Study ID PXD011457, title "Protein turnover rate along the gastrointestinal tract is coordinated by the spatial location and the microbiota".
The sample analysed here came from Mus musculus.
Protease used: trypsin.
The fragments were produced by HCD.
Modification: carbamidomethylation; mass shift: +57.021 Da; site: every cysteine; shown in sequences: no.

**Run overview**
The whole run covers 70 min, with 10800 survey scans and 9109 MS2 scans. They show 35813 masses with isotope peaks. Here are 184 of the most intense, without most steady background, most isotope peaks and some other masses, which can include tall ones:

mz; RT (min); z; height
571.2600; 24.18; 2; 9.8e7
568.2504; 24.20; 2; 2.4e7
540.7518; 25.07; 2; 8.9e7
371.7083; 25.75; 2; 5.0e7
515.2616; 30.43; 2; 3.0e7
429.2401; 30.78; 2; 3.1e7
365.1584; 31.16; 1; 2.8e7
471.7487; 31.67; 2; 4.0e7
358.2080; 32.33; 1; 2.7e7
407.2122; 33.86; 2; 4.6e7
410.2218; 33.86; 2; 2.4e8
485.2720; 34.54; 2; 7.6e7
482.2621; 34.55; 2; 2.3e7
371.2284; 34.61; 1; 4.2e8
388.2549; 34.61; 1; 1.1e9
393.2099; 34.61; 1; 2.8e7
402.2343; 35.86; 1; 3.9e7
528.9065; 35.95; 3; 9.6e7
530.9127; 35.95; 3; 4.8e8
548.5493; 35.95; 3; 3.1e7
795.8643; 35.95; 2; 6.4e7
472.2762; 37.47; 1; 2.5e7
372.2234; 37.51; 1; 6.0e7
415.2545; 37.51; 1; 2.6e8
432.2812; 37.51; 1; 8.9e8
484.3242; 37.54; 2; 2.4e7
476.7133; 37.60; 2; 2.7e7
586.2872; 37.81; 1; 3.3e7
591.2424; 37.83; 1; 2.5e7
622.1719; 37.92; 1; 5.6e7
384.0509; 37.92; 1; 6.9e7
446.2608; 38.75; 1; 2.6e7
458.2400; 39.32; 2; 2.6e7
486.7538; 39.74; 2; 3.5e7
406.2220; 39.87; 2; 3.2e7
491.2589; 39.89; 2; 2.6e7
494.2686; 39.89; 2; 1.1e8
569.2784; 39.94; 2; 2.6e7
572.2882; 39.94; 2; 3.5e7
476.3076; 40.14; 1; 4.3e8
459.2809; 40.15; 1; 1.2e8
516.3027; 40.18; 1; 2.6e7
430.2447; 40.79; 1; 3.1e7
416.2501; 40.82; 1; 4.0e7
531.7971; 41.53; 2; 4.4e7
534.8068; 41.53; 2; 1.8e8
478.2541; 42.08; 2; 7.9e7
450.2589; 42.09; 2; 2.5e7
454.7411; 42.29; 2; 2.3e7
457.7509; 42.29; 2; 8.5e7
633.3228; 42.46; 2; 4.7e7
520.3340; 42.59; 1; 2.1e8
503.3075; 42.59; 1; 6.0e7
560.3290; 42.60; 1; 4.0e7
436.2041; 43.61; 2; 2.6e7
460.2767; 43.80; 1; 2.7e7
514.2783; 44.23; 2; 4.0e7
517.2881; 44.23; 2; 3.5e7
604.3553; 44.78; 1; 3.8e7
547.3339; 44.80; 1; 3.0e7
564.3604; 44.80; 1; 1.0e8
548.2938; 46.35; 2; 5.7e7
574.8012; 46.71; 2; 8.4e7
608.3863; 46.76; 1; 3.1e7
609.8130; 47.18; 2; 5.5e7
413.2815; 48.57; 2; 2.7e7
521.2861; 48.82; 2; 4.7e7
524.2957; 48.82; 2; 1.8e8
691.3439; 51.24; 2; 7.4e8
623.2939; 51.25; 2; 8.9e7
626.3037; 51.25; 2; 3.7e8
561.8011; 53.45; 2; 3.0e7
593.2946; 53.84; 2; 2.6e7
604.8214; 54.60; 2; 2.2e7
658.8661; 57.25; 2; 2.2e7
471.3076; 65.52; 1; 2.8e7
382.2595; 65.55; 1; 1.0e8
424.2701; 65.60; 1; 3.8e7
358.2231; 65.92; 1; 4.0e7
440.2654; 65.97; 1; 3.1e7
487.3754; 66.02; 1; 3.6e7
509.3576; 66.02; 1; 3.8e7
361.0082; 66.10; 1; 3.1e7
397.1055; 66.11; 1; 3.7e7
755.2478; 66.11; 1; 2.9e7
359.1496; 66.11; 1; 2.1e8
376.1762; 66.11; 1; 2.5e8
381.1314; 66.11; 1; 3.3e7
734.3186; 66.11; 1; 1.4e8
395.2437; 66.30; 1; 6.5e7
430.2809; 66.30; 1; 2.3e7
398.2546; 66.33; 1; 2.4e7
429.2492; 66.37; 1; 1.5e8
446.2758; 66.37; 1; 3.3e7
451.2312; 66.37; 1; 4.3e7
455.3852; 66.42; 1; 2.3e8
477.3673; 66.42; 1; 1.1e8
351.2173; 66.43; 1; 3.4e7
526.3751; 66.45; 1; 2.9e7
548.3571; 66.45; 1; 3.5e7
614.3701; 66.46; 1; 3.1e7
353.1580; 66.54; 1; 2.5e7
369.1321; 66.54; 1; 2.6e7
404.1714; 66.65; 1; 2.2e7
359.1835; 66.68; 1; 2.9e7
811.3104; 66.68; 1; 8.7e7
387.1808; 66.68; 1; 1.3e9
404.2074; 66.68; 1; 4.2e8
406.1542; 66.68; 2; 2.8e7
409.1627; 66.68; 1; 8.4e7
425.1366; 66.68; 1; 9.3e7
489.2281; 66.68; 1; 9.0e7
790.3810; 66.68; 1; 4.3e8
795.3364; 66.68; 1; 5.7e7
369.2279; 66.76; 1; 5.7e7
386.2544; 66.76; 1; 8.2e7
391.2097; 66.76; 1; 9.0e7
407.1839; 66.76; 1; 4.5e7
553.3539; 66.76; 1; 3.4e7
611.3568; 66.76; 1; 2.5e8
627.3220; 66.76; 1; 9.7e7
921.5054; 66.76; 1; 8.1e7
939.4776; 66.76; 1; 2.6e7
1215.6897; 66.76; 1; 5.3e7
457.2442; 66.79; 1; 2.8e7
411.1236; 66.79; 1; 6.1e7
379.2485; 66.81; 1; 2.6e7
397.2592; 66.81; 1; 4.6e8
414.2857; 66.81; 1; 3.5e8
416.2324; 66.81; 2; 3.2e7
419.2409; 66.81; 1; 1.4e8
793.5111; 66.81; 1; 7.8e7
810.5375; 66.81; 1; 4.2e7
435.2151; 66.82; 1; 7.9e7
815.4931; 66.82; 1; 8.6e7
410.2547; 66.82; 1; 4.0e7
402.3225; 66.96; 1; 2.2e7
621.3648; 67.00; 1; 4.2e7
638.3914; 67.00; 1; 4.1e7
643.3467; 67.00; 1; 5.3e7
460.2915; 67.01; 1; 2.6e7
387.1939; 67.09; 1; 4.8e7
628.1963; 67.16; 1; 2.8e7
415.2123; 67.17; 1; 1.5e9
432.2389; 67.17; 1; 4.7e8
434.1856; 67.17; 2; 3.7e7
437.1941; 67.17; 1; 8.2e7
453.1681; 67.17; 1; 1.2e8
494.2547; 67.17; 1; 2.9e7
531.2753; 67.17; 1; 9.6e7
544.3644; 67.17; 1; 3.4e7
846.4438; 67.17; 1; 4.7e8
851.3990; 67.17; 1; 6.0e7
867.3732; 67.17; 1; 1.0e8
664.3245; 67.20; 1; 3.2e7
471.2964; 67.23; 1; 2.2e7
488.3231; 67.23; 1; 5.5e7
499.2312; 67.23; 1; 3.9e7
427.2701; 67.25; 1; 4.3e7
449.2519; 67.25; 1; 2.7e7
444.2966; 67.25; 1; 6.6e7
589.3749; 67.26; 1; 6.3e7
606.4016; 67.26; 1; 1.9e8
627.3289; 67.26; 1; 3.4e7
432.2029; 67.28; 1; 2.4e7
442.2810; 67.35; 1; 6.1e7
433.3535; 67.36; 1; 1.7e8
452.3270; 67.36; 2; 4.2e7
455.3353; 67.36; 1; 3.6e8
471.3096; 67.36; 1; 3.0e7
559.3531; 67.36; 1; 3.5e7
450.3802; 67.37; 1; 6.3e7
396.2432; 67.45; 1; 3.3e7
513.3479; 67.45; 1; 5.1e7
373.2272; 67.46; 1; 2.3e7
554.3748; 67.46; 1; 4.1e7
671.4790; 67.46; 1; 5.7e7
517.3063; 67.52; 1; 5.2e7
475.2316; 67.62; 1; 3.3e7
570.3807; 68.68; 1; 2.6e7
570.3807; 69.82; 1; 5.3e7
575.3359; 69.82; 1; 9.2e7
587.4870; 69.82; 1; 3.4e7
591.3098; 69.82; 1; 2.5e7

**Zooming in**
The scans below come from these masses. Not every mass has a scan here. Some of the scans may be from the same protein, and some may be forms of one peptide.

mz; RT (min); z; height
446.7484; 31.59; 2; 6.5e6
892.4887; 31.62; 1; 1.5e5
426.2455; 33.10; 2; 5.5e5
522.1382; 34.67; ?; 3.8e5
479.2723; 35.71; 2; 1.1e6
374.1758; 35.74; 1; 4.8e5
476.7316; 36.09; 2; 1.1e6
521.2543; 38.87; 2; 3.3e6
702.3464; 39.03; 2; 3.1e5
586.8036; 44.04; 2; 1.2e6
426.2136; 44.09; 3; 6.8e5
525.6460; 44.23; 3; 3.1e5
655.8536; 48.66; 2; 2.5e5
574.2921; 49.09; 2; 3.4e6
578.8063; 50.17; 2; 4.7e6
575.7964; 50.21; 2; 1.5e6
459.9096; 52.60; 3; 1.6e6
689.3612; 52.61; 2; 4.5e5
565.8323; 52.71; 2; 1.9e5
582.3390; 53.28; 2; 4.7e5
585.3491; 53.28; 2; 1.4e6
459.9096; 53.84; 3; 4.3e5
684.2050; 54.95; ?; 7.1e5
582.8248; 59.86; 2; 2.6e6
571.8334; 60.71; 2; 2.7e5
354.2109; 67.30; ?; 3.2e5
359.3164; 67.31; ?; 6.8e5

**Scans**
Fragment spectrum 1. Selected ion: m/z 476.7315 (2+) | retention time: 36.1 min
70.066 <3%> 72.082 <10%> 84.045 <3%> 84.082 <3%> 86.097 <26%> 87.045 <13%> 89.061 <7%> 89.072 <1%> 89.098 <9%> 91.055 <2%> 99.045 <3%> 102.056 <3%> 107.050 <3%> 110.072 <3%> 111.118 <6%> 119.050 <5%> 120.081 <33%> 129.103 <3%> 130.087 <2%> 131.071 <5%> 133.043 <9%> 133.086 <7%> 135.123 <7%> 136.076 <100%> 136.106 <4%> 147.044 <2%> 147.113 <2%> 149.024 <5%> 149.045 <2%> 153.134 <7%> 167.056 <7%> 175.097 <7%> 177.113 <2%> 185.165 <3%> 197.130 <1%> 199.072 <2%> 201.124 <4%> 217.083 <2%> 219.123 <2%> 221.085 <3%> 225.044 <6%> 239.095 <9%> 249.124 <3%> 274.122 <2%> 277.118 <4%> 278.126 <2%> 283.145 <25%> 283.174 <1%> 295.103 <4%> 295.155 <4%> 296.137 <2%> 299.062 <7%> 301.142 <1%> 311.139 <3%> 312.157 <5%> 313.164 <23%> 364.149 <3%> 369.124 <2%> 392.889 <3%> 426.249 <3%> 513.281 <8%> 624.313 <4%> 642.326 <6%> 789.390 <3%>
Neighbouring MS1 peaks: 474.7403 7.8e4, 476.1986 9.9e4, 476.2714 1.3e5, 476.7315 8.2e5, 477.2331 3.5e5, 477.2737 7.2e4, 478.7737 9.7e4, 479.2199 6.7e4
Annotated peaks: imm. E-H2O = 84.045; imm. L/I = 86.097; imm. E = 102.056; imm. F = 120.081; imm. C(cam) = 133.043; y1-H2O = 135.123; imm. Y = 136.076; y1-NH3 = 136.106; y1 = 153.134; internal ES-H2O = 199.072; internal SL = 201.124; internal ES = 217.083; internal FE-CO = 249.124; internal LC = 274.122; internal FE = 277.118; a2 = 283.145; y2-H2O = 295.155; y2-NH3 = 296.137; b2 = 311.139; y2 = 313.164; internal FES = 364.149; y3 = 426.249; y4 = 513.281; y5-H2O = 624.313; y5 = 642.326; y6 = 789.390
Leading candidate: YFESLCK(+6.02)
How sure: very strong
Alternatives: n/a
From: UDP-glucuronosyltransferase (Ugt2b34, Q8K154)

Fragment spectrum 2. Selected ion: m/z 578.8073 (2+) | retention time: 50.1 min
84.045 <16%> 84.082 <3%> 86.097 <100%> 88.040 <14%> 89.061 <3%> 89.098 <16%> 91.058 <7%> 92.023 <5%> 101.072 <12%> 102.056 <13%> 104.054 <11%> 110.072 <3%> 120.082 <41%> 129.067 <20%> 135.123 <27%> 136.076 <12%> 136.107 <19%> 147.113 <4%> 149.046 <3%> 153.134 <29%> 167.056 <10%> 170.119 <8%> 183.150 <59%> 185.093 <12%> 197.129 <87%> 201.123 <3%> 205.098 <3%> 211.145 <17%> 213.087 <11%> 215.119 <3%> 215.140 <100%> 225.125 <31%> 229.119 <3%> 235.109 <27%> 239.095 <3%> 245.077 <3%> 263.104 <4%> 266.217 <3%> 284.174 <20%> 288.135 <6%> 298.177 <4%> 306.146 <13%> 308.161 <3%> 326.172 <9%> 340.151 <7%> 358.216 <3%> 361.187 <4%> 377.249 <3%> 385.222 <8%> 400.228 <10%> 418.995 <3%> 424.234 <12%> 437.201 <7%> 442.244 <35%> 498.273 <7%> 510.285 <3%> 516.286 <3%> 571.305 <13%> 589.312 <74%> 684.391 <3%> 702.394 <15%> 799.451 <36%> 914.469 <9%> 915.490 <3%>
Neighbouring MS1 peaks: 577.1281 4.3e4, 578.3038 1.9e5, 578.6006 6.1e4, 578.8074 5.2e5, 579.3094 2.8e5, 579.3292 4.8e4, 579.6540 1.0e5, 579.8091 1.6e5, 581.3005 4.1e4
Annotated peaks: imm. E-H2O = 84.045; imm. L/I = 86.097; imm. D = 88.040; a1 = 102.056; imm. M = 104.054; imm. F = 120.082; y1-H2O = 135.123; y1-NH3 = 136.107; y1 = 153.134; internal PI-CO = 183.150; internal DP-CO = 185.093; internal ID-CO = 201.123; internal FG = 205.098; internal PI = 211.145; internal DP = 213.087; a2 = 215.140; b2-H2O = 225.125; internal ID = 229.119; y2 = 284.174; internal FGT-H2O = 288.135; internal FGT = 306.146; internal IDP = 326.172; b3-H2O = 340.151; internal PIF = 358.216; y3 = 385.222; y7++ = 400.228; y4-H2O = 424.234; b4-H2O = 437.201; y4 = 442.244; internal PIFGT = 516.286; y5-H2O = 571.305; y5 = 589.312; y6-H2O = 684.391; y6 = 702.394; y7 = 799.451; y8 = 914.469
Leading candidate: EIDPIFGTMK(+6.02)
How sure: very strong
Alternatives: n/a
From: Amino acid transporter heavy chain SLC3A1 (Slc3a1, Q91WV7)

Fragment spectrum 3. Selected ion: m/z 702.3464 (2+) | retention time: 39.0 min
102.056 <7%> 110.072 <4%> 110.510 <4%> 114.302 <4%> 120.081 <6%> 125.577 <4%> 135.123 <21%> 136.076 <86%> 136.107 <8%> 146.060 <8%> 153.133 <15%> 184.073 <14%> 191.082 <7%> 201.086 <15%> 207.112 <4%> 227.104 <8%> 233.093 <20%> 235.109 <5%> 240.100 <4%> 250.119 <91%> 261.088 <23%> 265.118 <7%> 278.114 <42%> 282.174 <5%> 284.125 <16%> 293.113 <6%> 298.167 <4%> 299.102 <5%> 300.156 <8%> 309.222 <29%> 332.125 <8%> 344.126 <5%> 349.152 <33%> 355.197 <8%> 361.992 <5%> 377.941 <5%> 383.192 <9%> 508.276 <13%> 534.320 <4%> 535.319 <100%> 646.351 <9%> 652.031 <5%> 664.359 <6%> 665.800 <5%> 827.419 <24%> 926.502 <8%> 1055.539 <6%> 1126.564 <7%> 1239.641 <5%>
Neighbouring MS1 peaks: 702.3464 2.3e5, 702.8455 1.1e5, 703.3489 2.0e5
Annotated peaks: imm. E = 102.056; y1-H2O = 135.123; imm. Y = 136.076; y1-NH3 = 136.107; y1 = 153.133; internal AE = 201.086; internal YA-CO = 207.112; internal EP = 227.104; internal YA = 235.109; a2 = 250.119; b2-NH3 = 261.088; internal YE-CO = 265.118; b2 = 278.114; internal PEG = 284.125; internal YE = 293.113; internal AEV = 300.156; y3 = 309.222; b3-NH3 = 332.125; b3 = 349.152; internal PEGV = 383.192; y5 = 535.319; y6-H2O = 646.351; y6 = 664.359; y7 = 827.419; y8 = 926.502; y9 = 1055.539; y10 = 1126.564
Leading candidate: NYAEVYEPEGVK(+6.02)
How sure: very strong
Alternatives: n/a
From: Chloride anion exchanger (Slc26a3, Q9WVC8)

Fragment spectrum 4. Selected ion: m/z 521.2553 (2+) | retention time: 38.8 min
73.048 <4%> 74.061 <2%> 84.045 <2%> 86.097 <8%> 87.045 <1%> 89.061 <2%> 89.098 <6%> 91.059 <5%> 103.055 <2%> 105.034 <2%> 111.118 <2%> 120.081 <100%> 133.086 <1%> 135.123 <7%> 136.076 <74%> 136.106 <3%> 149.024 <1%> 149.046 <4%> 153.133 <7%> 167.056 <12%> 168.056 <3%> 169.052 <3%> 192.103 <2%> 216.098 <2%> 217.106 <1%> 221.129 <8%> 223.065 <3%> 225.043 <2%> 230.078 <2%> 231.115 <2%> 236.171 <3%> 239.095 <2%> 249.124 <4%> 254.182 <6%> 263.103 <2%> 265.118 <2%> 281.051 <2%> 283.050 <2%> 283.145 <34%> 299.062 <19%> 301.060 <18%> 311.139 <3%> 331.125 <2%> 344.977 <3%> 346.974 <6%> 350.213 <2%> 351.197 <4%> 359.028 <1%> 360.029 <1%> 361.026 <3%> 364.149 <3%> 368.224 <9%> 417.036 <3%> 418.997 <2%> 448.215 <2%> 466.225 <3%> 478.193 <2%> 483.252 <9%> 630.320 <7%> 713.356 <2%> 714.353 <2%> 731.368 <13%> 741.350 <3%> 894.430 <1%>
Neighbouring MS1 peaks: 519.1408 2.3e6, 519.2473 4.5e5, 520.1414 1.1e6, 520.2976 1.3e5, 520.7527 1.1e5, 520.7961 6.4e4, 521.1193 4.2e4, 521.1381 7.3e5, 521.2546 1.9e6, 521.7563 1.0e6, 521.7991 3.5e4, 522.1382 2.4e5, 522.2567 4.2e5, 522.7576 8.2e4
Annotated peaks: no ion series assigned
Leading candidate: none found

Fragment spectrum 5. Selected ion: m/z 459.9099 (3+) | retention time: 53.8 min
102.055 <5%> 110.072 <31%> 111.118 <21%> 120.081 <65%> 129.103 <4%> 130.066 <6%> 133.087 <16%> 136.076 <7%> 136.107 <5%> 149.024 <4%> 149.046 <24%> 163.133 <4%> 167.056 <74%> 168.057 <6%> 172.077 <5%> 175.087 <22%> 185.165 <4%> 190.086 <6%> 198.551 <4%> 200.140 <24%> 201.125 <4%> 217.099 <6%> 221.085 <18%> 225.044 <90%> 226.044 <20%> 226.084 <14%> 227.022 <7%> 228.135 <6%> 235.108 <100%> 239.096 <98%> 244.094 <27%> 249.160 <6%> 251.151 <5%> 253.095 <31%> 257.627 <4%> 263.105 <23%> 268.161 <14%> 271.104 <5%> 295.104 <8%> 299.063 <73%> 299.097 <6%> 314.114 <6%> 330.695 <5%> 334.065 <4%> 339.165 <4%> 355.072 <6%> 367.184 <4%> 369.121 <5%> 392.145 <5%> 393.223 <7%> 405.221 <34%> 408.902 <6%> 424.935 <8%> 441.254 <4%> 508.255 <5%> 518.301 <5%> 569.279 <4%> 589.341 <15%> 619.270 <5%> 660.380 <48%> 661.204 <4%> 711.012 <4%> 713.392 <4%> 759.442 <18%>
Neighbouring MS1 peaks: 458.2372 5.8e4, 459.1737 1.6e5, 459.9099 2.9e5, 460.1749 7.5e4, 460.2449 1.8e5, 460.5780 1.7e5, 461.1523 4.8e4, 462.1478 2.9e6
Annotated peaks: imm. E = 102.055; imm. H = 110.072; imm. F = 120.081; y1-NH3 = 136.107; a2 = 235.108; b2 = 263.105; y2 = 268.161; y6++ = 330.695; b3 = 392.145; internal AAIH = 393.223; y3 = 405.221; y4 = 518.301; y5 = 589.341; b5 = 619.270; y6 = 660.380; y7 = 759.442
Leading candidate: DFENLVAAIHDK(+6.02)
How sure: very strong
Alternatives: n/a
From: Amino acid transporter heavy chain SLC3A1 (Slc3a1, Q91WV7)

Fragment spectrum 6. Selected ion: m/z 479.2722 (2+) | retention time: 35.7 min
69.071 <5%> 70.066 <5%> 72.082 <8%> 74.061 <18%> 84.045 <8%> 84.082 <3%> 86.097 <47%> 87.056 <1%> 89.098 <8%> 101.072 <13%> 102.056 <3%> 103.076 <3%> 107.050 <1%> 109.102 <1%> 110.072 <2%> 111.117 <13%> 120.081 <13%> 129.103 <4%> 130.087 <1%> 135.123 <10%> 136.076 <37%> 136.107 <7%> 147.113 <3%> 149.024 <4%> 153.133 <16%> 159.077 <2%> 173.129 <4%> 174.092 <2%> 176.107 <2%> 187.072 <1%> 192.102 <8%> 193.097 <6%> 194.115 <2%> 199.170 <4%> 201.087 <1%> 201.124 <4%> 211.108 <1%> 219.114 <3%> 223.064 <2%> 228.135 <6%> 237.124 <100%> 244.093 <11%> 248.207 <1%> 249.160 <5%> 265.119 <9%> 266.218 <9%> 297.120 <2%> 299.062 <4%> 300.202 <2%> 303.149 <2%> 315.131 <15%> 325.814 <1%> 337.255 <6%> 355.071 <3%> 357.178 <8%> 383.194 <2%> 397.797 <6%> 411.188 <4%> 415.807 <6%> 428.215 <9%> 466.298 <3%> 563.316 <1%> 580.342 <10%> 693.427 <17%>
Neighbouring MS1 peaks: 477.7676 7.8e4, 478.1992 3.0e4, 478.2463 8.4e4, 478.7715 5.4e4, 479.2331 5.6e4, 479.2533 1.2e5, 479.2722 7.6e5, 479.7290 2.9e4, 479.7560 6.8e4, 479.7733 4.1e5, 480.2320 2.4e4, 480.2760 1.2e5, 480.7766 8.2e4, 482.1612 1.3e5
Annotated peaks: a1 = 74.061; imm. E-H2O = 84.045; imm. L/I = 86.097; imm. N = 87.056; imm. E = 102.056; y1-H2O = 135.123; imm. Y = 136.076; y1-NH3 = 136.107; y1 = 153.133; internal EA = 201.087; internal IN = 228.135; a2 = 237.124; internal NE = 244.093; y2-H2O = 248.207; b2 = 265.119; y2 = 266.218; internal NEA-H2O = 297.120; internal NEA = 315.131; y3 = 337.255; internal INE = 357.178; internal INEA = 428.215; y4 = 466.298; y5-NH3 = 563.316; y5 = 580.342; y6 = 693.427
Leading candidate: TYINEALK(+6.02)
How sure: very strong
Alternatives: n/a
From: Lactase/phlorizin hydrolase (Lct, F8VPT3)

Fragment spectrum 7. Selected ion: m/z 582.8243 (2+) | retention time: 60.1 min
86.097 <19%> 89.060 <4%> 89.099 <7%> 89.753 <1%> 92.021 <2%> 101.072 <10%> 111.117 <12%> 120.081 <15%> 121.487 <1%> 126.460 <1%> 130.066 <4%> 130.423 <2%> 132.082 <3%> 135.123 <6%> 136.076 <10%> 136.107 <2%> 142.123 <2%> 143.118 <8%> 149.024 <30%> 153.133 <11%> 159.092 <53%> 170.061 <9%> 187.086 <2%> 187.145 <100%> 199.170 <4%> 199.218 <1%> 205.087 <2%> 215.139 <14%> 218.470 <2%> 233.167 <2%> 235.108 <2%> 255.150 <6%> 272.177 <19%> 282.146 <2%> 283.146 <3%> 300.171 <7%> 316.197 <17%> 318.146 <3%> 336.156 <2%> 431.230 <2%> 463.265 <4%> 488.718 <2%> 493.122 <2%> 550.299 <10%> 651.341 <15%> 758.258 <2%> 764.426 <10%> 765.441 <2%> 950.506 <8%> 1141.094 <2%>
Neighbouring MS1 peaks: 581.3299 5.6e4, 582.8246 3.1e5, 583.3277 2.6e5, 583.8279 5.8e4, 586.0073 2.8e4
Annotated peaks: imm. L/I = 86.097; imm. F = 120.081; y1-H2O = 135.123; imm. Y = 136.076; y1-NH3 = 136.107; y1 = 153.133; imm. W = 159.092; a2 = 187.145; b2 = 215.139; internal SF = 235.108; internal LW-CO = 272.177; internal LW = 300.171; y2 = 316.197; internal TSF-H2O = 318.146; internal TSF = 336.156; y3 = 463.265; y4 = 550.299; y5 = 651.341; y6 = 764.426; y7 = 950.506
Leading candidate: TLWITSFYK(+6.02)
How sure: very strong
Alternatives: n/a
From: Amino acid transporter heavy chain SLC3A1 (Slc3a1, Q91WV7)

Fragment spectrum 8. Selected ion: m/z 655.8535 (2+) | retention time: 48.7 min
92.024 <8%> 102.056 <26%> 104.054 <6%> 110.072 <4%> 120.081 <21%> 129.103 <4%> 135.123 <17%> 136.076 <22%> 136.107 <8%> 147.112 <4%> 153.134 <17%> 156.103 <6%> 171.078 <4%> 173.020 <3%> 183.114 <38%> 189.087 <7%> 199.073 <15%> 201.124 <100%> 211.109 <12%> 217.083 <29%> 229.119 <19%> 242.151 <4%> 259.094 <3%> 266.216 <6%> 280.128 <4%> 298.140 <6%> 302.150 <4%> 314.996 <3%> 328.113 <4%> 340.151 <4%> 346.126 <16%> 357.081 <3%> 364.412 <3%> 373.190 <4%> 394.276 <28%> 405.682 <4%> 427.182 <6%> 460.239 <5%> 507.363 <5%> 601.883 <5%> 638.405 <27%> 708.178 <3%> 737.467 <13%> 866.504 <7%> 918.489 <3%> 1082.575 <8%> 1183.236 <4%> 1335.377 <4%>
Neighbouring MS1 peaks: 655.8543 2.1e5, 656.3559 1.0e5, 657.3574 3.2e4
Annotated peaks: no ion series assigned
Leading candidate: unassigned

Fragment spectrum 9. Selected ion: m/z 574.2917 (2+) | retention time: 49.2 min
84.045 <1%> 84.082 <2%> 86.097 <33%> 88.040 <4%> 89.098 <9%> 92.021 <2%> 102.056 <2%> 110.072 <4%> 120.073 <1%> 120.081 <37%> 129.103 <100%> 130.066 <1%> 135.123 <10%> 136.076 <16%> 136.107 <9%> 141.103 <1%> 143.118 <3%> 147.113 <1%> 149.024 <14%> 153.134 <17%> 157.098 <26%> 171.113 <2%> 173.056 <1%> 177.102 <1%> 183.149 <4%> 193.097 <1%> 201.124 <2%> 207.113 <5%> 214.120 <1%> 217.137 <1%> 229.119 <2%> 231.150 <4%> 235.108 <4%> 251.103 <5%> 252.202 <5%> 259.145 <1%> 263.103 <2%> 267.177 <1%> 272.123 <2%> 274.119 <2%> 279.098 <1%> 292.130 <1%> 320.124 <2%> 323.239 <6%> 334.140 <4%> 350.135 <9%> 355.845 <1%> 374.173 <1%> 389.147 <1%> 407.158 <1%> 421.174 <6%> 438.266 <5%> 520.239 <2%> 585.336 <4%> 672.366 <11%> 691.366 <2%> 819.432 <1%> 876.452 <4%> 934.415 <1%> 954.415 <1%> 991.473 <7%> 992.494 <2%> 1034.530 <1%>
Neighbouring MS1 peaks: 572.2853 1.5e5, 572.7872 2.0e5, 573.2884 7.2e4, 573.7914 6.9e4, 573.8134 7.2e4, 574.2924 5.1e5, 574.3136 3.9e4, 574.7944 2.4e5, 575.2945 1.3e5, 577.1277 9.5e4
Annotated peaks: imm. D = 88.040; imm. F = 120.081; a2 = 129.103; y1-H2O = 135.123; y1-NH3 = 136.107; internal AV-CO = 143.118; y1 = 153.134; b2 = 157.098; internal AV = 171.113; internal DG = 173.056; internal FS-CO = 207.113; internal FS = 235.108; y2 = 252.202; internal FD = 263.103; b3 = 272.123; internal GFS-H2O = 274.119; internal GFS = 292.130; internal DGF = 320.124; y3 = 323.239; internal FDA = 334.140; internal SFD = 350.135; internal DGFS = 407.158; internal SFDA = 421.174; y4 = 438.266; y5 = 585.336; y6 = 672.366; y7 = 819.432; y8 = 876.452; y9 = 991.473
Leading candidate: GVDGFSFDAVK(+6.02)
How sure: very strong
Alternatives: n/a
From: Amino acid transporter heavy chain SLC3A1 (Slc3a1, Q91WV7)

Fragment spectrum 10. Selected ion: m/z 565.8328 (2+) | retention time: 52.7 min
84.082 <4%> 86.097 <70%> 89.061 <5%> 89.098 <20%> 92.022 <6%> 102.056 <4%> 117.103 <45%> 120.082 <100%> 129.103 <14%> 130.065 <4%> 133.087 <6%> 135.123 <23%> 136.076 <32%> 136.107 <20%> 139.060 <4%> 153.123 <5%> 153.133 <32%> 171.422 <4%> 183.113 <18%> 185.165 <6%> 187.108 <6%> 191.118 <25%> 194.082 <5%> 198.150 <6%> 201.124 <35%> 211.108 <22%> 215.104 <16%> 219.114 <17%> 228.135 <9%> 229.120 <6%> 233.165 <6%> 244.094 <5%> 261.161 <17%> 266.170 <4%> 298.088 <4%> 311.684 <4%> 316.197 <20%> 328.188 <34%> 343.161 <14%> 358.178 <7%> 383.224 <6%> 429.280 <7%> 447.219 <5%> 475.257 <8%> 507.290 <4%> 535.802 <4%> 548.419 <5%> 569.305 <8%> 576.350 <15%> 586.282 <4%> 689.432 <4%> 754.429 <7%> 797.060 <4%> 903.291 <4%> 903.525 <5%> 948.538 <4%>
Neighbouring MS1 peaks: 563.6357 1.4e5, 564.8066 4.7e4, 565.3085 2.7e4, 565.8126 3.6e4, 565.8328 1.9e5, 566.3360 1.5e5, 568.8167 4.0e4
Annotated peaks: imm. L/I = 86.097; imm. F = 120.082; y1-H2O = 135.123; imm. Y = 136.076; y1-NH3 = 136.107; y1 = 153.133; internal DV-CO = 187.108; b2-NH3 = 211.108; internal DV = 215.104; b2 = 228.135; internal LF-CO = 233.165; internal QD = 244.094; internal LF = 261.161; y2 = 316.197; internal DVL = 328.188; b3 = 343.161; y3 = 429.280; internal DVLF = 475.257; y8-H2O++ = 507.290; y4 = 576.350; y5 = 689.432; y7 = 903.525
Leading candidate: VQDVLFLYK(+6.02)
How sure: very strong
Alternatives: n/a
From: Protein FAM234A (Fam234a, Q8C0Z1)

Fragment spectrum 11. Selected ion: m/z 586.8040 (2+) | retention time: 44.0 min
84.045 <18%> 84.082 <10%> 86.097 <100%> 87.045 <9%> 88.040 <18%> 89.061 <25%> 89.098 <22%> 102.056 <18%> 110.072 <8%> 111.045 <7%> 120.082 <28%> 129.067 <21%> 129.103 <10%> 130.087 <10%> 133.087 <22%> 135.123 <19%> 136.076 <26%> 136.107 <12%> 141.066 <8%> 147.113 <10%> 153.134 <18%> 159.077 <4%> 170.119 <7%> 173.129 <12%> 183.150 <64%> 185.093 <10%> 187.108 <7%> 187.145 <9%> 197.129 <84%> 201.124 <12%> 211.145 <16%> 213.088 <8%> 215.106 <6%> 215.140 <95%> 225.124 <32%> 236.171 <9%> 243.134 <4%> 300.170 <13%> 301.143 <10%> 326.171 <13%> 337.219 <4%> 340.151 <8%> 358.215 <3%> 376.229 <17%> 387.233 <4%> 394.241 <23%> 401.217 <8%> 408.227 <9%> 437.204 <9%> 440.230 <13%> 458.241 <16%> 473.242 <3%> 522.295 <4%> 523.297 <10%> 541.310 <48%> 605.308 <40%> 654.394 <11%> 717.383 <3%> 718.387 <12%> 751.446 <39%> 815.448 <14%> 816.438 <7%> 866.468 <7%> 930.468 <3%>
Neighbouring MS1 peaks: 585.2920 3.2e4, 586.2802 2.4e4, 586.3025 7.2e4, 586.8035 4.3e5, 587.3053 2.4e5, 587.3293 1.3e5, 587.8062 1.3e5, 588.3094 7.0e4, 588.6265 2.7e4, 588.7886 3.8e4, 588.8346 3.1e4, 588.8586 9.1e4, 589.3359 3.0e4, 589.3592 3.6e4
Compared with scan 2, the neutral mass is about 15.99 Da heavier. The peaks in common include that scan's y1. Shifted by that mass: scan 2's y2 to 300.170, y3 to 401.217, y4 to 458.241, y5 to 605.308, y6 to 718.387.
Annotated peaks: imm. E-H2O = 84.045; imm. L/I = 86.097; imm. D = 88.040; a1 = 102.056; imm. F = 120.082; y1-H2O = 135.123; y1-NH3 = 136.107; y1 = 153.134; a2 = 215.140; b2-H2O = 225.124; y2-CH4SO = 236.171; b2 = 243.134; y2 = 300.170; internal IDP = 326.171; y3-CH4SO = 337.219; b3-H2O = 340.151; internal PIF = 358.215; y7-CH4SO++ = 376.229; y4-CH4SO = 394.241; y3 = 401.217; y7++ = 408.227; b4-H2O = 437.204; y4-H2O = 440.230; y4 = 458.241; internal DPIF = 473.242; y5-CH4SO = 541.310; y5 = 605.308; y6-CH4SO = 654.394; y6 = 718.387; y7-CH4SO = 751.446; y7 = 815.448; y8 = 930.468
Leading candidate: EIDPIFGTM(+15.99)K(+6.02)
How sure: very strong
Alternatives: n/a
From: Amino acid transporter heavy chain SLC3A1 (Slc3a1, Q91WV7)

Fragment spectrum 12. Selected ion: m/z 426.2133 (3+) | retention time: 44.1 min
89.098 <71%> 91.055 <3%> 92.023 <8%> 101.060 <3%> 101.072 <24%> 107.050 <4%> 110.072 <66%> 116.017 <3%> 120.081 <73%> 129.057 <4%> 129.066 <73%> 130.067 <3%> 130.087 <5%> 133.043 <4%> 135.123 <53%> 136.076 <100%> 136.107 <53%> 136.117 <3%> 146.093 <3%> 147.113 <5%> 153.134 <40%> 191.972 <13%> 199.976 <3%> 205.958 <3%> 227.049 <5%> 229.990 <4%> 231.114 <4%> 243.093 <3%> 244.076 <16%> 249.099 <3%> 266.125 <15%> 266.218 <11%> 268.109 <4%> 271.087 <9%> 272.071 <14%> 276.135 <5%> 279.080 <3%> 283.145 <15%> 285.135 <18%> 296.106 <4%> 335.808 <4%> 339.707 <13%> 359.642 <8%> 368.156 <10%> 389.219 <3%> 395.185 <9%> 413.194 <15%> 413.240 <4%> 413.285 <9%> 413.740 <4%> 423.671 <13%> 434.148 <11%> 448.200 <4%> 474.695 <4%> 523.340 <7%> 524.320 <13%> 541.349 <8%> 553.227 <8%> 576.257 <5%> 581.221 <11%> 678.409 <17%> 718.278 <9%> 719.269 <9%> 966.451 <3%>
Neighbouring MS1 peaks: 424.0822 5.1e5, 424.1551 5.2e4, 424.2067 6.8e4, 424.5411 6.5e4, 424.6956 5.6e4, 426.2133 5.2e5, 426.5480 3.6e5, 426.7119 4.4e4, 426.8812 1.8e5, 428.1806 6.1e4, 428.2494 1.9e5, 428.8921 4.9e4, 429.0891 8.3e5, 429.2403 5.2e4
Annotated peaks: a1 = 101.072; imm. H = 110.072; imm. F = 120.081; imm. C(cam) = 133.043; y1-H2O = 135.123; imm. Y = 136.076; y1-NH3 = 136.107; y1 = 153.134; internal HQ = 266.125; y2 = 266.218; b2-H2O = 271.087; b2-NH3 = 272.071; internal QF = 276.135; internal FH = 285.135; y5++ = 339.707; b5-H2O++ = 359.642; internal QFL = 389.219; internal FHQ = 413.194; y6++ = 413.240; y3 = 413.285; y6++ 13C = 413.740; b6-H2O++ = 423.671; b3-H2O = 434.148; internal YFH = 448.200; y4-NH3 = 524.320; y4 = 541.349; internal YFHQ = 576.257; b4-H2O = 581.221; y5 = 678.409; b5-H2O = 718.278; b5-NH3 = 719.269
Leading candidate: QCYFHQFLK(+6.02)
How sure: very strong
Alternatives: n/a
From: Amino acid transporter heavy chain SLC3A1 (Slc3a1, Q91WV7)

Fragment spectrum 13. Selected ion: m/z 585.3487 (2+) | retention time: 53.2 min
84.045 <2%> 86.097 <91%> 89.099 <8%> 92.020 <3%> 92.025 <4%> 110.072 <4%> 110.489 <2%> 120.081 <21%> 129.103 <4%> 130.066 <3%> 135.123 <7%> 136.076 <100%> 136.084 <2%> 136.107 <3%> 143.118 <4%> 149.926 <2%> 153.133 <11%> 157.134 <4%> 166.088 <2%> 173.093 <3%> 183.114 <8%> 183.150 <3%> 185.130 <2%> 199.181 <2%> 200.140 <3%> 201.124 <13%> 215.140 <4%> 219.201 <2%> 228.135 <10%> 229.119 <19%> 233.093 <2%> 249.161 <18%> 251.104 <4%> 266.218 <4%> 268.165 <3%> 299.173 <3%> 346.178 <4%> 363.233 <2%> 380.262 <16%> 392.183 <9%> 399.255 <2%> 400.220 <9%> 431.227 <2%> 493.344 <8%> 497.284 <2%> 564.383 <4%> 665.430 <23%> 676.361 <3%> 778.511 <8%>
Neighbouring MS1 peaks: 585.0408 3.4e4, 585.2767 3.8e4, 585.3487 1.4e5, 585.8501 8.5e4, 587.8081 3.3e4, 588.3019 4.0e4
Annotated peaks: imm. L/I = 86.097; y1-H2O = 135.123; imm. Y = 136.076; y1-NH3 = 136.107; y1 = 153.133; internal AL-CO = 157.134; internal TA = 173.093; internal AL = 185.130; internal LN-CO = 200.140; a2 = 201.124; internal IT = 215.140; internal LN = 228.135; b2 = 229.119; y2 = 266.218; internal ALN = 299.173; y3-NH3 = 363.233; y3 = 380.262; b3 = 392.183; internal TALN = 400.220; y4 = 493.344; y5 = 564.383; y6 = 665.430; y7 = 778.511
Leading candidate: LDYITALNIK(+6.02)
How sure: very strong
Alternatives: n/a
From: Amino acid transporter heavy chain SLC3A1 (Slc3a1, Q91WV7)

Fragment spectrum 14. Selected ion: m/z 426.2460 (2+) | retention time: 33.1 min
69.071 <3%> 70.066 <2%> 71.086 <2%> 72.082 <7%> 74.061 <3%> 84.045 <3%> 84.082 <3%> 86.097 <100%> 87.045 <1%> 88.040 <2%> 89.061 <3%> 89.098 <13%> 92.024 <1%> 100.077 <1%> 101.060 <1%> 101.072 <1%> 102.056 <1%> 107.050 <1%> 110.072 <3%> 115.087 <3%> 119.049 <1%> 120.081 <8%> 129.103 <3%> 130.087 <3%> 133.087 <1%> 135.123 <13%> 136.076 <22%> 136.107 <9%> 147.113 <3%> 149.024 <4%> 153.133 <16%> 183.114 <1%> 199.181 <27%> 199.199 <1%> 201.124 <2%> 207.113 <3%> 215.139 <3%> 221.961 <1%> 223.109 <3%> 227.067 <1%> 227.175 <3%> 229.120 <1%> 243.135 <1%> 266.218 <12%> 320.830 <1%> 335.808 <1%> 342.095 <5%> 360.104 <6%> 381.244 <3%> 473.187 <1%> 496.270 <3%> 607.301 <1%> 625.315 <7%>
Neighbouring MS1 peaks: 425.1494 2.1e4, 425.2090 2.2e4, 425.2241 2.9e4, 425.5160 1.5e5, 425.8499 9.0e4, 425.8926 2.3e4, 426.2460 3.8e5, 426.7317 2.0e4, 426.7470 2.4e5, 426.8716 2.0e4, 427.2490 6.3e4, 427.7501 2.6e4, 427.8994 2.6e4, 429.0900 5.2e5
Annotated peaks: imm. E-H2O = 84.045; imm. L/I = 86.097; imm. D = 88.040; imm. E = 102.056; y1-H2O = 135.123; y1-NH3 = 136.107; y1 = 153.133; a2 = 199.181; internal DL-CO = 201.124; internal LE-CO = 215.139; b2 = 227.175; internal DL = 229.120; internal LE = 243.135; y2 = 266.218; internal EDD-H2O = 342.095; internal EDD = 360.104; y3 = 381.244; internal LEDD = 473.187; y4 = 496.270; y5-H2O = 607.301; y5 = 625.315
Leading candidate: ILEDDLK(+6.02)
How sure: very strong
Alternatives: n/a
From: ATP-binding cassette sub-family E member 1 (Abce1, P61222)

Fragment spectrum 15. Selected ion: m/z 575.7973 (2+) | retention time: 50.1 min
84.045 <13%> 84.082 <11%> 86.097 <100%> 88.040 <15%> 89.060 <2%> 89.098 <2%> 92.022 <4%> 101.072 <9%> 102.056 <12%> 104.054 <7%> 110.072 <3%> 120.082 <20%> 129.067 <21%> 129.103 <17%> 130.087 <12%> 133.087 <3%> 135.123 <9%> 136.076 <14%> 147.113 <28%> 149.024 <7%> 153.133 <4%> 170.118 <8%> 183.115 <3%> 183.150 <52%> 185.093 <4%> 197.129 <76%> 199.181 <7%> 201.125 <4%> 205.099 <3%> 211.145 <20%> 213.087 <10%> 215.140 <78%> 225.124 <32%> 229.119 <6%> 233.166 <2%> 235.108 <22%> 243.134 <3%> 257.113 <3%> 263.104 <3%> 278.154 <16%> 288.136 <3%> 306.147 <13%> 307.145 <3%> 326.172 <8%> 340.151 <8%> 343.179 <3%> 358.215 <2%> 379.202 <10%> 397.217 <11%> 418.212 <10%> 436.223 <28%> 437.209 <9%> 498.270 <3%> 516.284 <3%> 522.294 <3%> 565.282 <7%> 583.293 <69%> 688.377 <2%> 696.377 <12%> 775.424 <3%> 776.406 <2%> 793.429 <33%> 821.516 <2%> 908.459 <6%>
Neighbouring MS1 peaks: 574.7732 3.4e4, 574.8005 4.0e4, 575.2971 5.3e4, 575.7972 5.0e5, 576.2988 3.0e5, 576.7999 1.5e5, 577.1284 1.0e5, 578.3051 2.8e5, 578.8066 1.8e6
Compared with scan 2, this peptide measures about 6.02 Da lighter. Shifted by that mass: scan 2's y1 to 147.113, y2 to 278.154, y3 to 379.202, y4 to 436.223, y5 to 583.293.
Annotated peaks: imm. E-H2O = 84.045; imm. K-NH3 = 84.082; imm. L/I = 86.097; imm. D = 88.040; a1 = 102.056; imm. M = 104.054; imm. F = 120.082; y1-H2O = 129.103; y1-NH3 = 130.087; y1 = 147.113; internal PI-CO = 183.150; internal DP-CO = 185.093; internal ID-CO = 201.125; internal FG = 205.099; internal PI = 211.145; internal DP = 213.087; a2 = 215.140; b2-H2O = 225.124; internal ID = 229.119; b2 = 243.134; y2 = 278.154; internal FGT-H2O = 288.136; internal FGT = 306.147; internal IDP = 326.172; b3-H2O = 340.151; internal PIF = 358.215; y3 = 379.202; y7++ = 397.217; y4-H2O = 418.212; y4 = 436.223; b4-H2O = 437.209; internal PIFGT = 516.284; y5-H2O = 565.282; y5 = 583.293; y6 = 696.377; y7-H2O = 775.424; y7-NH3 = 776.406; y7 = 793.429; y8 = 908.459
Leading candidate: EIDPIFGTMK
How sure: very strong
Alternatives: n/a
From: Amino acid transporter heavy chain SLC3A1 (Slc3a1, Q91WV7)

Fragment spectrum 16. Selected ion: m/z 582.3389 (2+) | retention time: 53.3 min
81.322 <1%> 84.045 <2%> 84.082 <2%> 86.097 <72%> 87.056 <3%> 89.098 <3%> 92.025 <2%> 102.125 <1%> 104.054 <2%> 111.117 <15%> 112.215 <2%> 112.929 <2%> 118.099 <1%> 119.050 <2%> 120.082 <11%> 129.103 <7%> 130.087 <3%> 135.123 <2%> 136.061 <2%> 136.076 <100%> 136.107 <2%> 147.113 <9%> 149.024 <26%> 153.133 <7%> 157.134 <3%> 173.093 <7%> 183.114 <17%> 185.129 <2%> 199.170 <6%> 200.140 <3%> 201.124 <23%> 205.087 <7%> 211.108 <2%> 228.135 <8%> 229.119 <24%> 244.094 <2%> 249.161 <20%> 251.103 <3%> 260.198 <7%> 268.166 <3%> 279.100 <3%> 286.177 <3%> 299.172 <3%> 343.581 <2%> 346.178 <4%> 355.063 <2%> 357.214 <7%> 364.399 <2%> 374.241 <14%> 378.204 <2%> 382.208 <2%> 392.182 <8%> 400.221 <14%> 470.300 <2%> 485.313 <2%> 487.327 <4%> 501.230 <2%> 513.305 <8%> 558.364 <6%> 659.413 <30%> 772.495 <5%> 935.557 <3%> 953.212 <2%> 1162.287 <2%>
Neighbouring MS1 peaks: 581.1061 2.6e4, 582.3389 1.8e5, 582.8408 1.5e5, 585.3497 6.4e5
Compared with scan 13, the neutral mass is about 6.02 Da lighter. Shared peaks include that scan's b2 and b3. Shifted by that mass: that scan's y1 to 147.113, y2 to 260.198, y3 to 374.241, y4 to 487.327, y5 to 558.364.
Annotated peaks: imm. K-NH3 = 84.082; imm. L/I = 86.097; imm. N = 87.056; y1-H2O = 129.103; y1-NH3 = 130.087; imm. Y = 136.076; y1 = 147.113; internal AL-CO = 157.134; internal TA = 173.093; internal AL = 185.129; internal LN-CO = 200.140; a2 = 201.124; b2-H2O = 211.108; internal LN = 228.135; b2 = 229.119; internal DY-CO = 251.103; y2 = 260.198; internal ITA-H2O = 268.166; internal DY = 279.100; internal ITA = 286.177; internal ALN = 299.172; y3-NH3 = 357.214; y3 = 374.241; internal YIT = 378.204; b3 = 392.182; internal TALN = 400.221; y4-NH3 = 470.300; y4 = 487.327; y5 = 558.364; y6 = 659.413; y7 = 772.495; y8 = 935.557
Leading candidate: LDYITALNIK
How sure: very strong
Alternatives: n/a
From: Amino acid transporter heavy chain SLC3A1 (Slc3a1, Q91WV7)

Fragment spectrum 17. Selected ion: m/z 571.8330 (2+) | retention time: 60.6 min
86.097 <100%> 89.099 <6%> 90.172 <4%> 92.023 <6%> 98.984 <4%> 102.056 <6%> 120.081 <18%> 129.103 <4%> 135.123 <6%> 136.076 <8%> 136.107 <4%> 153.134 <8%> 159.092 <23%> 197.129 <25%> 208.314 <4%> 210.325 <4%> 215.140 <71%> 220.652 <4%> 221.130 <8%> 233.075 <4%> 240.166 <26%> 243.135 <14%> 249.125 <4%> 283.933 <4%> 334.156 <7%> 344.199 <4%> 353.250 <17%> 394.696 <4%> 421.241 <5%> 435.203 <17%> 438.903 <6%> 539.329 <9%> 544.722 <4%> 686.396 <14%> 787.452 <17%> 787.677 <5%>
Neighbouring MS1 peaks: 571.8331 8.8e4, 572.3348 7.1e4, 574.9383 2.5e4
Annotated peaks: imm. L/I = 86.097; a1 = 102.056; imm. F = 120.081; y1-H2O = 135.123; y1-NH3 = 136.107; y1 = 153.134; imm. W = 159.092; a2 = 215.140; internal TF-CO = 221.130; y2 = 240.166; b2 = 243.135; internal TF = 249.125; internal FW = 334.156; y3 = 353.250; internal TFW = 435.203; y4 = 539.329; y5 = 686.396; y6 = 787.452
Leading candidate: EIITFWLSK(+6.02)
How sure: very strong
Alternatives: n/a
From: Amino acid transporter heavy chain SLC3A1 (Slc3a1, Q91WV7)

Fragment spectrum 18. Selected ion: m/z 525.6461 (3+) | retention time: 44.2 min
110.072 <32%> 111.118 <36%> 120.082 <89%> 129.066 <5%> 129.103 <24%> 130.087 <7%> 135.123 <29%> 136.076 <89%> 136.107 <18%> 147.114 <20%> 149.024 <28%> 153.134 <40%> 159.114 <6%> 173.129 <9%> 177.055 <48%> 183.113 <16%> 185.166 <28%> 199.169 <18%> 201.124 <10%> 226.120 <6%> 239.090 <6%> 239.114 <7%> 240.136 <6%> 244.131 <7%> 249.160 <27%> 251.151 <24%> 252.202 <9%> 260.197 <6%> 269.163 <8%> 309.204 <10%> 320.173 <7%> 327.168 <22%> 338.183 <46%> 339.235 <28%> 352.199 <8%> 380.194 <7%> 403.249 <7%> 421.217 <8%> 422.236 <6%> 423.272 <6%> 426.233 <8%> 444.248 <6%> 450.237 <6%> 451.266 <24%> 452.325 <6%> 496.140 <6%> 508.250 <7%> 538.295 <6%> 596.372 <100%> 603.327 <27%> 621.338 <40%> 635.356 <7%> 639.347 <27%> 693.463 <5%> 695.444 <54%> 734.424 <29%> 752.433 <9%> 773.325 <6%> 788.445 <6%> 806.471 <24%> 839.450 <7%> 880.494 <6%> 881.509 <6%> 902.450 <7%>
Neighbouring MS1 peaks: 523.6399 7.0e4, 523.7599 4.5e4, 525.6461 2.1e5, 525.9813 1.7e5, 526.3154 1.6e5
Annotated peaks: imm. H = 110.072; y1-H2O = 135.123; y1-NH3 = 136.107; y1 = 153.134; a2 = 173.129; b2-H2O = 183.113; b2 = 201.124; internal VGS-H2O = 226.120; internal TH = 239.114; internal VGS = 244.131; internal HL = 251.151; y2 = 252.202; b6++ = 320.173; b3 = 338.183; y3 = 339.235; internal THL = 352.199; y8-H2O++ = 403.249; a4 = 423.272; b4 = 451.266; y4 = 452.325; b5 = 538.295; y6 = 596.372; b6-H2O = 621.338; b6 = 639.347; y7 = 695.444; b7-H2O = 734.424; b7 = 752.433; y8-NH3 = 806.471; b8 = 880.494
Leading candidate: VTHLSTLQVGSLSVK(+6.02)
How sure: very strong
Alternatives: n/a
From: Hydroxyacylglutathione hydrolase, mitochondrial (Hagh, Q99KB8)

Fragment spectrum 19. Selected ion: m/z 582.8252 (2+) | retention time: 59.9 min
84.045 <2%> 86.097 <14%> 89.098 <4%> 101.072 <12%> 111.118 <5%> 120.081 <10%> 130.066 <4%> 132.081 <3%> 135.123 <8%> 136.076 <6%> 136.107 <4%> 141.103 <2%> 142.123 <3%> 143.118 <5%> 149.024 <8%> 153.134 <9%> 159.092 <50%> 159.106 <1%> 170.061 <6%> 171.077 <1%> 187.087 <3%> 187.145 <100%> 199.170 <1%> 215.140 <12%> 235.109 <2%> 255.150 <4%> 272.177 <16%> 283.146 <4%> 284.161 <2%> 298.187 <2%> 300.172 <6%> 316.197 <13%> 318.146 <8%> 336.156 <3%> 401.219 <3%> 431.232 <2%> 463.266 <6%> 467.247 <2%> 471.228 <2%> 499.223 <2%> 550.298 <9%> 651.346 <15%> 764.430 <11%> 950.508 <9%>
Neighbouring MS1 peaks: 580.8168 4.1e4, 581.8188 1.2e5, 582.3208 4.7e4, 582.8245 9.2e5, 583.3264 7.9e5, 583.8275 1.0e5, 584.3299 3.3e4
The same precursor as scan 7 and at about the same time. The peaks in common include that scan's b2, y1, y2, y3, y4, y5, y6 and y7.
Annotated peaks: imm. L/I = 86.097; imm. F = 120.081; y1-H2O = 135.123; imm. Y = 136.076; y1-NH3 = 136.107; y1 = 153.134; imm. W = 159.092; a2 = 187.145; b2 = 215.140; internal SF = 235.109; internal LW-CO = 272.177; y2-H2O = 298.187; internal LW = 300.172; y2 = 316.197; internal TSF-H2O = 318.146; internal TSF = 336.156; b3 = 401.219; y3 = 463.266; y7-NH3++ = 467.247; internal TSFY = 499.223; y4 = 550.298; y5 = 651.346; y6 = 764.430; y7 = 950.508
Leading candidate: TLWITSFYK(+6.02)
How sure: very strong
Alternatives: n/a
From: Amino acid transporter heavy chain SLC3A1 (Slc3a1, Q91WV7)

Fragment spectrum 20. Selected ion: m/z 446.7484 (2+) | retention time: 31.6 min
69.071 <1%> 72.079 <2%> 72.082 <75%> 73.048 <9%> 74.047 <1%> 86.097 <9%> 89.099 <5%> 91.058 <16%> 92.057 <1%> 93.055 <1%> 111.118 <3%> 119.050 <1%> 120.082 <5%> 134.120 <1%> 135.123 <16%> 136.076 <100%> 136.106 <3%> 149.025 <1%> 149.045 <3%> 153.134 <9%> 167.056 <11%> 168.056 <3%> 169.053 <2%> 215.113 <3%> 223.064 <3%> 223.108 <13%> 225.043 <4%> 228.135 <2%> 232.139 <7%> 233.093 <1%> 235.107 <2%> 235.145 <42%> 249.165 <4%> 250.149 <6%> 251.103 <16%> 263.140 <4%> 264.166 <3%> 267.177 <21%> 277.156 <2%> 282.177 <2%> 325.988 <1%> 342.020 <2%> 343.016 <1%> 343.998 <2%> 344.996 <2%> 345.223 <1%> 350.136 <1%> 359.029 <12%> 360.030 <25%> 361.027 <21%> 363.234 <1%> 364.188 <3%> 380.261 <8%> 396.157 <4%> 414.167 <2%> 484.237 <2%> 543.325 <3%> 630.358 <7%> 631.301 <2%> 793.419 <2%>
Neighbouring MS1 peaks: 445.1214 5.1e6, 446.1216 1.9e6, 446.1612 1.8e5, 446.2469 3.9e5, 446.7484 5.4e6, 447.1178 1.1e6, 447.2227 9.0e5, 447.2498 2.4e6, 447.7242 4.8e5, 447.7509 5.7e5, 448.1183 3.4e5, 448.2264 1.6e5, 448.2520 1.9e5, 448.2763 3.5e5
Annotated peaks: imm. V = 72.082; imm. L/I = 86.097; y1-H2O = 135.123; imm. Y = 136.076; y1-NH3 = 136.106; y1 = 153.134; internal YS-CO = 223.108; internal LN = 228.135; internal YS-H2O = 233.093; a2 = 235.145; y2-H2O = 249.165; y2-NH3 = 250.149; internal YS = 251.103; b2 = 263.140; y2 = 267.177; internal YL = 277.156; y3-NH3 = 363.234; internal SYL = 364.188; y3 = 380.261; internal YSY-H2O = 396.157; internal YSY = 414.167; y4 = 543.325; y5 = 630.358; y6 = 793.419
Leading candidate: VYSYLNK(+6.02)
How sure: very strong
Alternatives: n/a
From: NPC intracellular cholesterol transporter 2 (Npc2, Q9Z0J0)

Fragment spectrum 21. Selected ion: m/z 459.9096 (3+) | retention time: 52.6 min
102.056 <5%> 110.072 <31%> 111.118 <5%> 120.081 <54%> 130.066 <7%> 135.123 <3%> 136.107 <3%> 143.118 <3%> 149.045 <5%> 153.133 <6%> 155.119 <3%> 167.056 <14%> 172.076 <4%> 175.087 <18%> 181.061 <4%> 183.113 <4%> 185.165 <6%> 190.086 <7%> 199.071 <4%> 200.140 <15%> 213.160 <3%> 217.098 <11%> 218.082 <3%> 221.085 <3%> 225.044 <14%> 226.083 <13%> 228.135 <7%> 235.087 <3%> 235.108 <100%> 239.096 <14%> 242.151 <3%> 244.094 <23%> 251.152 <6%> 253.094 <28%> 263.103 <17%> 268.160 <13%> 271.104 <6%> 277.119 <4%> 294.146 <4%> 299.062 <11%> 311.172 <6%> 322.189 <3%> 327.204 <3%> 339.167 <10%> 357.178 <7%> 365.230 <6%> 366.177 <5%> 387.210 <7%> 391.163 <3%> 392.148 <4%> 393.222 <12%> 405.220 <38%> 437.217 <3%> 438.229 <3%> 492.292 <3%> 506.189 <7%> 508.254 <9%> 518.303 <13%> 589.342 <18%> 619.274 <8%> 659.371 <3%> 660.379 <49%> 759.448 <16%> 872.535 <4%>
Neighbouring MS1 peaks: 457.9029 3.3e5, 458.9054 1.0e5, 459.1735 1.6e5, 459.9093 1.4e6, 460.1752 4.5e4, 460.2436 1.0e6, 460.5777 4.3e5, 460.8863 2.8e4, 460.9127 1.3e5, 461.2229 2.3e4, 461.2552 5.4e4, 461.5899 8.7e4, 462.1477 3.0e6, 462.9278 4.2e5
Same precursor as scan 5. Shared peaks include scan 5's b3, b5, y2, y3, y4, y5, y6 and y7.
Annotated peaks: imm. E = 102.056; imm. H = 110.072; imm. F = 120.081; y1-H2O = 135.123; y1-NH3 = 136.107; y1 = 153.133; internal LV-CO = 185.165; internal NL-CO = 200.140; internal LV = 213.160; internal EN-H2O = 226.083; internal NL = 228.135; a2 = 235.108; internal VAA = 242.151; internal EN = 244.094; internal IH = 251.152; internal HD = 253.094; b2 = 263.103; y2 = 268.160; internal FE = 277.119; internal AIH = 322.189; internal NLV = 327.204; internal ENL-H2O = 339.167; internal ENL = 357.178; internal IHD = 366.177; y3-H2O = 387.210; internal FEN = 391.163; b3 = 392.148; y3 = 405.220; internal AIHD = 437.217; b4 = 506.189; y4 = 518.303; y5 = 589.342; b5 = 619.274; y6 = 660.379; y7 = 759.448; y8 = 872.535
Leading candidate: DFENLVAAIHDK(+6.02)
How sure: very strong
Alternatives: n/a
From: Amino acid transporter heavy chain SLC3A1 (Slc3a1, Q91WV7)

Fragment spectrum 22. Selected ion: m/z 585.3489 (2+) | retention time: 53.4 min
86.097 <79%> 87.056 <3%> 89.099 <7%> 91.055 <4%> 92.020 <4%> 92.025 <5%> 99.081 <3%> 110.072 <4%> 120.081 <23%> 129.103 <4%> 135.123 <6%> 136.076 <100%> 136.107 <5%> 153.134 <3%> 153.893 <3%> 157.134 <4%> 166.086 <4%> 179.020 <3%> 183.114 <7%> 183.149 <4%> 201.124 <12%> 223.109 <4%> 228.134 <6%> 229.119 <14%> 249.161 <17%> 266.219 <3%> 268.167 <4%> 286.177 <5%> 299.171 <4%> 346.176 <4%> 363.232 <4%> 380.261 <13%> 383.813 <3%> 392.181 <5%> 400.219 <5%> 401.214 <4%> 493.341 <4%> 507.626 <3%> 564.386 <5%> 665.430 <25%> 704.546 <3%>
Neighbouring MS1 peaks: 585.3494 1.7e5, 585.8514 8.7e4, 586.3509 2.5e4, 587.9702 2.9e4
Same precursor as scan 13 and at about the same time. Shared peaks include that scan's b2, b3, y1, y2, y3, y4, y5 and y6.
Annotated peaks: imm. L/I = 86.097; imm. N = 87.056; y1-H2O = 135.123; imm. Y = 136.076; y1-NH3 = 136.107; y1 = 153.134; a2 = 201.124; internal LN = 228.134; b2 = 229.119; y2 = 266.219; internal ITA-H2O = 268.167; internal ITA = 286.177; internal ALN = 299.171; y3-NH3 = 363.232; y3 = 380.261; b3 = 392.181; internal TALN = 400.219; y4 = 493.341; y5 = 564.386; y6 = 665.430
Leading candidate: LDYITALNIK(+6.02)
How sure: very strong
Alternatives: n/a
From: Amino acid transporter heavy chain SLC3A1 (Slc3a1, Q91WV7)

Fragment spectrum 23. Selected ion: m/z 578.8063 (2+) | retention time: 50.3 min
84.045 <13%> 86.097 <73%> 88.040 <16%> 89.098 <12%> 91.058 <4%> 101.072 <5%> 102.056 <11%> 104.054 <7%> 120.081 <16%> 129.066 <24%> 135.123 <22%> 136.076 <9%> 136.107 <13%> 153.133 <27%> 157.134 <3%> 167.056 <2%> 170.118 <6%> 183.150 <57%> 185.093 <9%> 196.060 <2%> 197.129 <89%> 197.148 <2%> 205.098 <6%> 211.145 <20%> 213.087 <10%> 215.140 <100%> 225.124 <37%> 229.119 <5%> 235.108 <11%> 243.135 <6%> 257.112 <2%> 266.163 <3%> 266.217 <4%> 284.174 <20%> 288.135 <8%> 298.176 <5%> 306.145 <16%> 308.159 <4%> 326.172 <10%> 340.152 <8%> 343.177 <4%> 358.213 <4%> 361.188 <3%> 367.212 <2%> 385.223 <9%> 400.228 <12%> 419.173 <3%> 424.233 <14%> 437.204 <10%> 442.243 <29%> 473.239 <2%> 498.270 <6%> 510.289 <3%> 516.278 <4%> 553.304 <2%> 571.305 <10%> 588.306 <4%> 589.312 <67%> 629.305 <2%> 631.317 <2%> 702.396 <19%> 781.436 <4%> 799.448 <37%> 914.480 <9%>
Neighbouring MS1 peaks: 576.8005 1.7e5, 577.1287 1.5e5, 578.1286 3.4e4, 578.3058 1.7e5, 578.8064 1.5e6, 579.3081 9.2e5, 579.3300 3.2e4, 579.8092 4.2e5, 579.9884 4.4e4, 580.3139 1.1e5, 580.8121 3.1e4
The same precursor as scan 2 and at about the same time. The peaks in common include that scan's y2, y3, y4, y5, y6, y7, y7++ and y8.
Annotated peaks: imm. E-H2O = 84.045; imm. L/I = 86.097; imm. D = 88.040; a1 = 102.056; imm. M = 104.054; imm. F = 120.081; y1-H2O = 135.123; y1-NH3 = 136.107; y1 = 153.133; internal PI-CO = 183.150; internal DP-CO = 185.093; internal FG = 205.098; internal PI = 211.145; internal DP = 213.087; a2 = 215.140; b2-H2O = 225.124; internal ID = 229.119; b2 = 243.135; y2-H2O = 266.163; y2 = 284.174; internal FGT-H2O = 288.135; internal FGT = 306.145; internal IDP = 326.172; b3-H2O = 340.152; internal PIF = 358.213; y3-H2O = 367.212; y3 = 385.223; y7++ = 400.228; y4-H2O = 424.233; b4-H2O = 437.204; y4 = 442.243; internal DPIF = 473.239; y5-H2O = 571.305; y5 = 589.312; y6 = 702.396; y7-H2O = 781.436; y7 = 799.448; y8 = 914.480
Leading candidate: EIDPIFGTMK(+6.02)
How sure: very strong
Alternatives: n/a
From: Amino acid transporter heavy chain SLC3A1 (Slc3a1, Q91WV7)

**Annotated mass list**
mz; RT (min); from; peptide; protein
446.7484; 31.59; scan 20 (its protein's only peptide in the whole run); VYSYLNK(+6.02); Npc2 (rests on one peptide)
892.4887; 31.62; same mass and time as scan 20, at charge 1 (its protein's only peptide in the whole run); VYSYLNK(+6.02); Npc2 (rests on one peptide)
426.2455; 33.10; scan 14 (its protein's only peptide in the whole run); ILEDDLK(+6.02); Abce1 (rests on one peptide)
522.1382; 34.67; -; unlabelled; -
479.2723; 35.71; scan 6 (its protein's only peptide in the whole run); TYINEALK(+6.02); Lct (rests on one peptide)
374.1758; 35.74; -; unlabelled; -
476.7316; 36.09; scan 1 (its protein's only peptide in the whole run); YFESLCK(+6.02); Ugt2b34 (rests on one peptide)
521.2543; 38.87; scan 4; unlabelled; -
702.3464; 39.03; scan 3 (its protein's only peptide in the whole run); NYAEVYEPEGVK(+6.02); Slc26a3 (rests on one peptide)
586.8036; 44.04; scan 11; EIDPIFGTM(+15.99)K(+6.02); Slc3a1
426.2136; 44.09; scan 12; QCYFHQFLK(+6.02); Slc3a1
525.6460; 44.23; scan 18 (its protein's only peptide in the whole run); VTHLSTLQVGSLSVK(+6.02); Hagh (rests on one peptide)
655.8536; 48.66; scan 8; unlabelled; -
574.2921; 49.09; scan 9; GVDGFSFDAVK(+6.02); Slc3a1
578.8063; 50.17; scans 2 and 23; EIDPIFGTMK(+6.02); Slc3a1
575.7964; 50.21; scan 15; EIDPIFGTMK; Slc3a1
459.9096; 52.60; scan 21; DFENLVAAIHDK(+6.02); Slc3a1
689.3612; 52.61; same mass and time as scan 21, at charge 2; DFENLVAAIHDK(+6.02); Slc3a1
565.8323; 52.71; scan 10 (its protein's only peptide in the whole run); VQDVLFLYK(+6.02); Fam234a (rests on one peptide)
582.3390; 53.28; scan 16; LDYITALNIK; Slc3a1
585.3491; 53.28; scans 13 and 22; LDYITALNIK(+6.02); Slc3a1
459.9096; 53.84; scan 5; DFENLVAAIHDK(+6.02); Slc3a1
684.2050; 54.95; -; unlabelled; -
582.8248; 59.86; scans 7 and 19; TLWITSFYK(+6.02); Slc3a1
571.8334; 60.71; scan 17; EIITFWLSK(+6.02); Slc3a1
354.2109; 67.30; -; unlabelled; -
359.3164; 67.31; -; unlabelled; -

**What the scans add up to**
- Scans 2, 5, 7, 9, 11, 12, 13, 15, 16, 17, 19, 21, 22 and 23: 7 peptides of Amino acid transporter heavy chain SLC3A1 (Slc3a1, Q91WV7). These scans cover residues 148-166, 181-202, 271-279 and 297-316 of its 685 residues.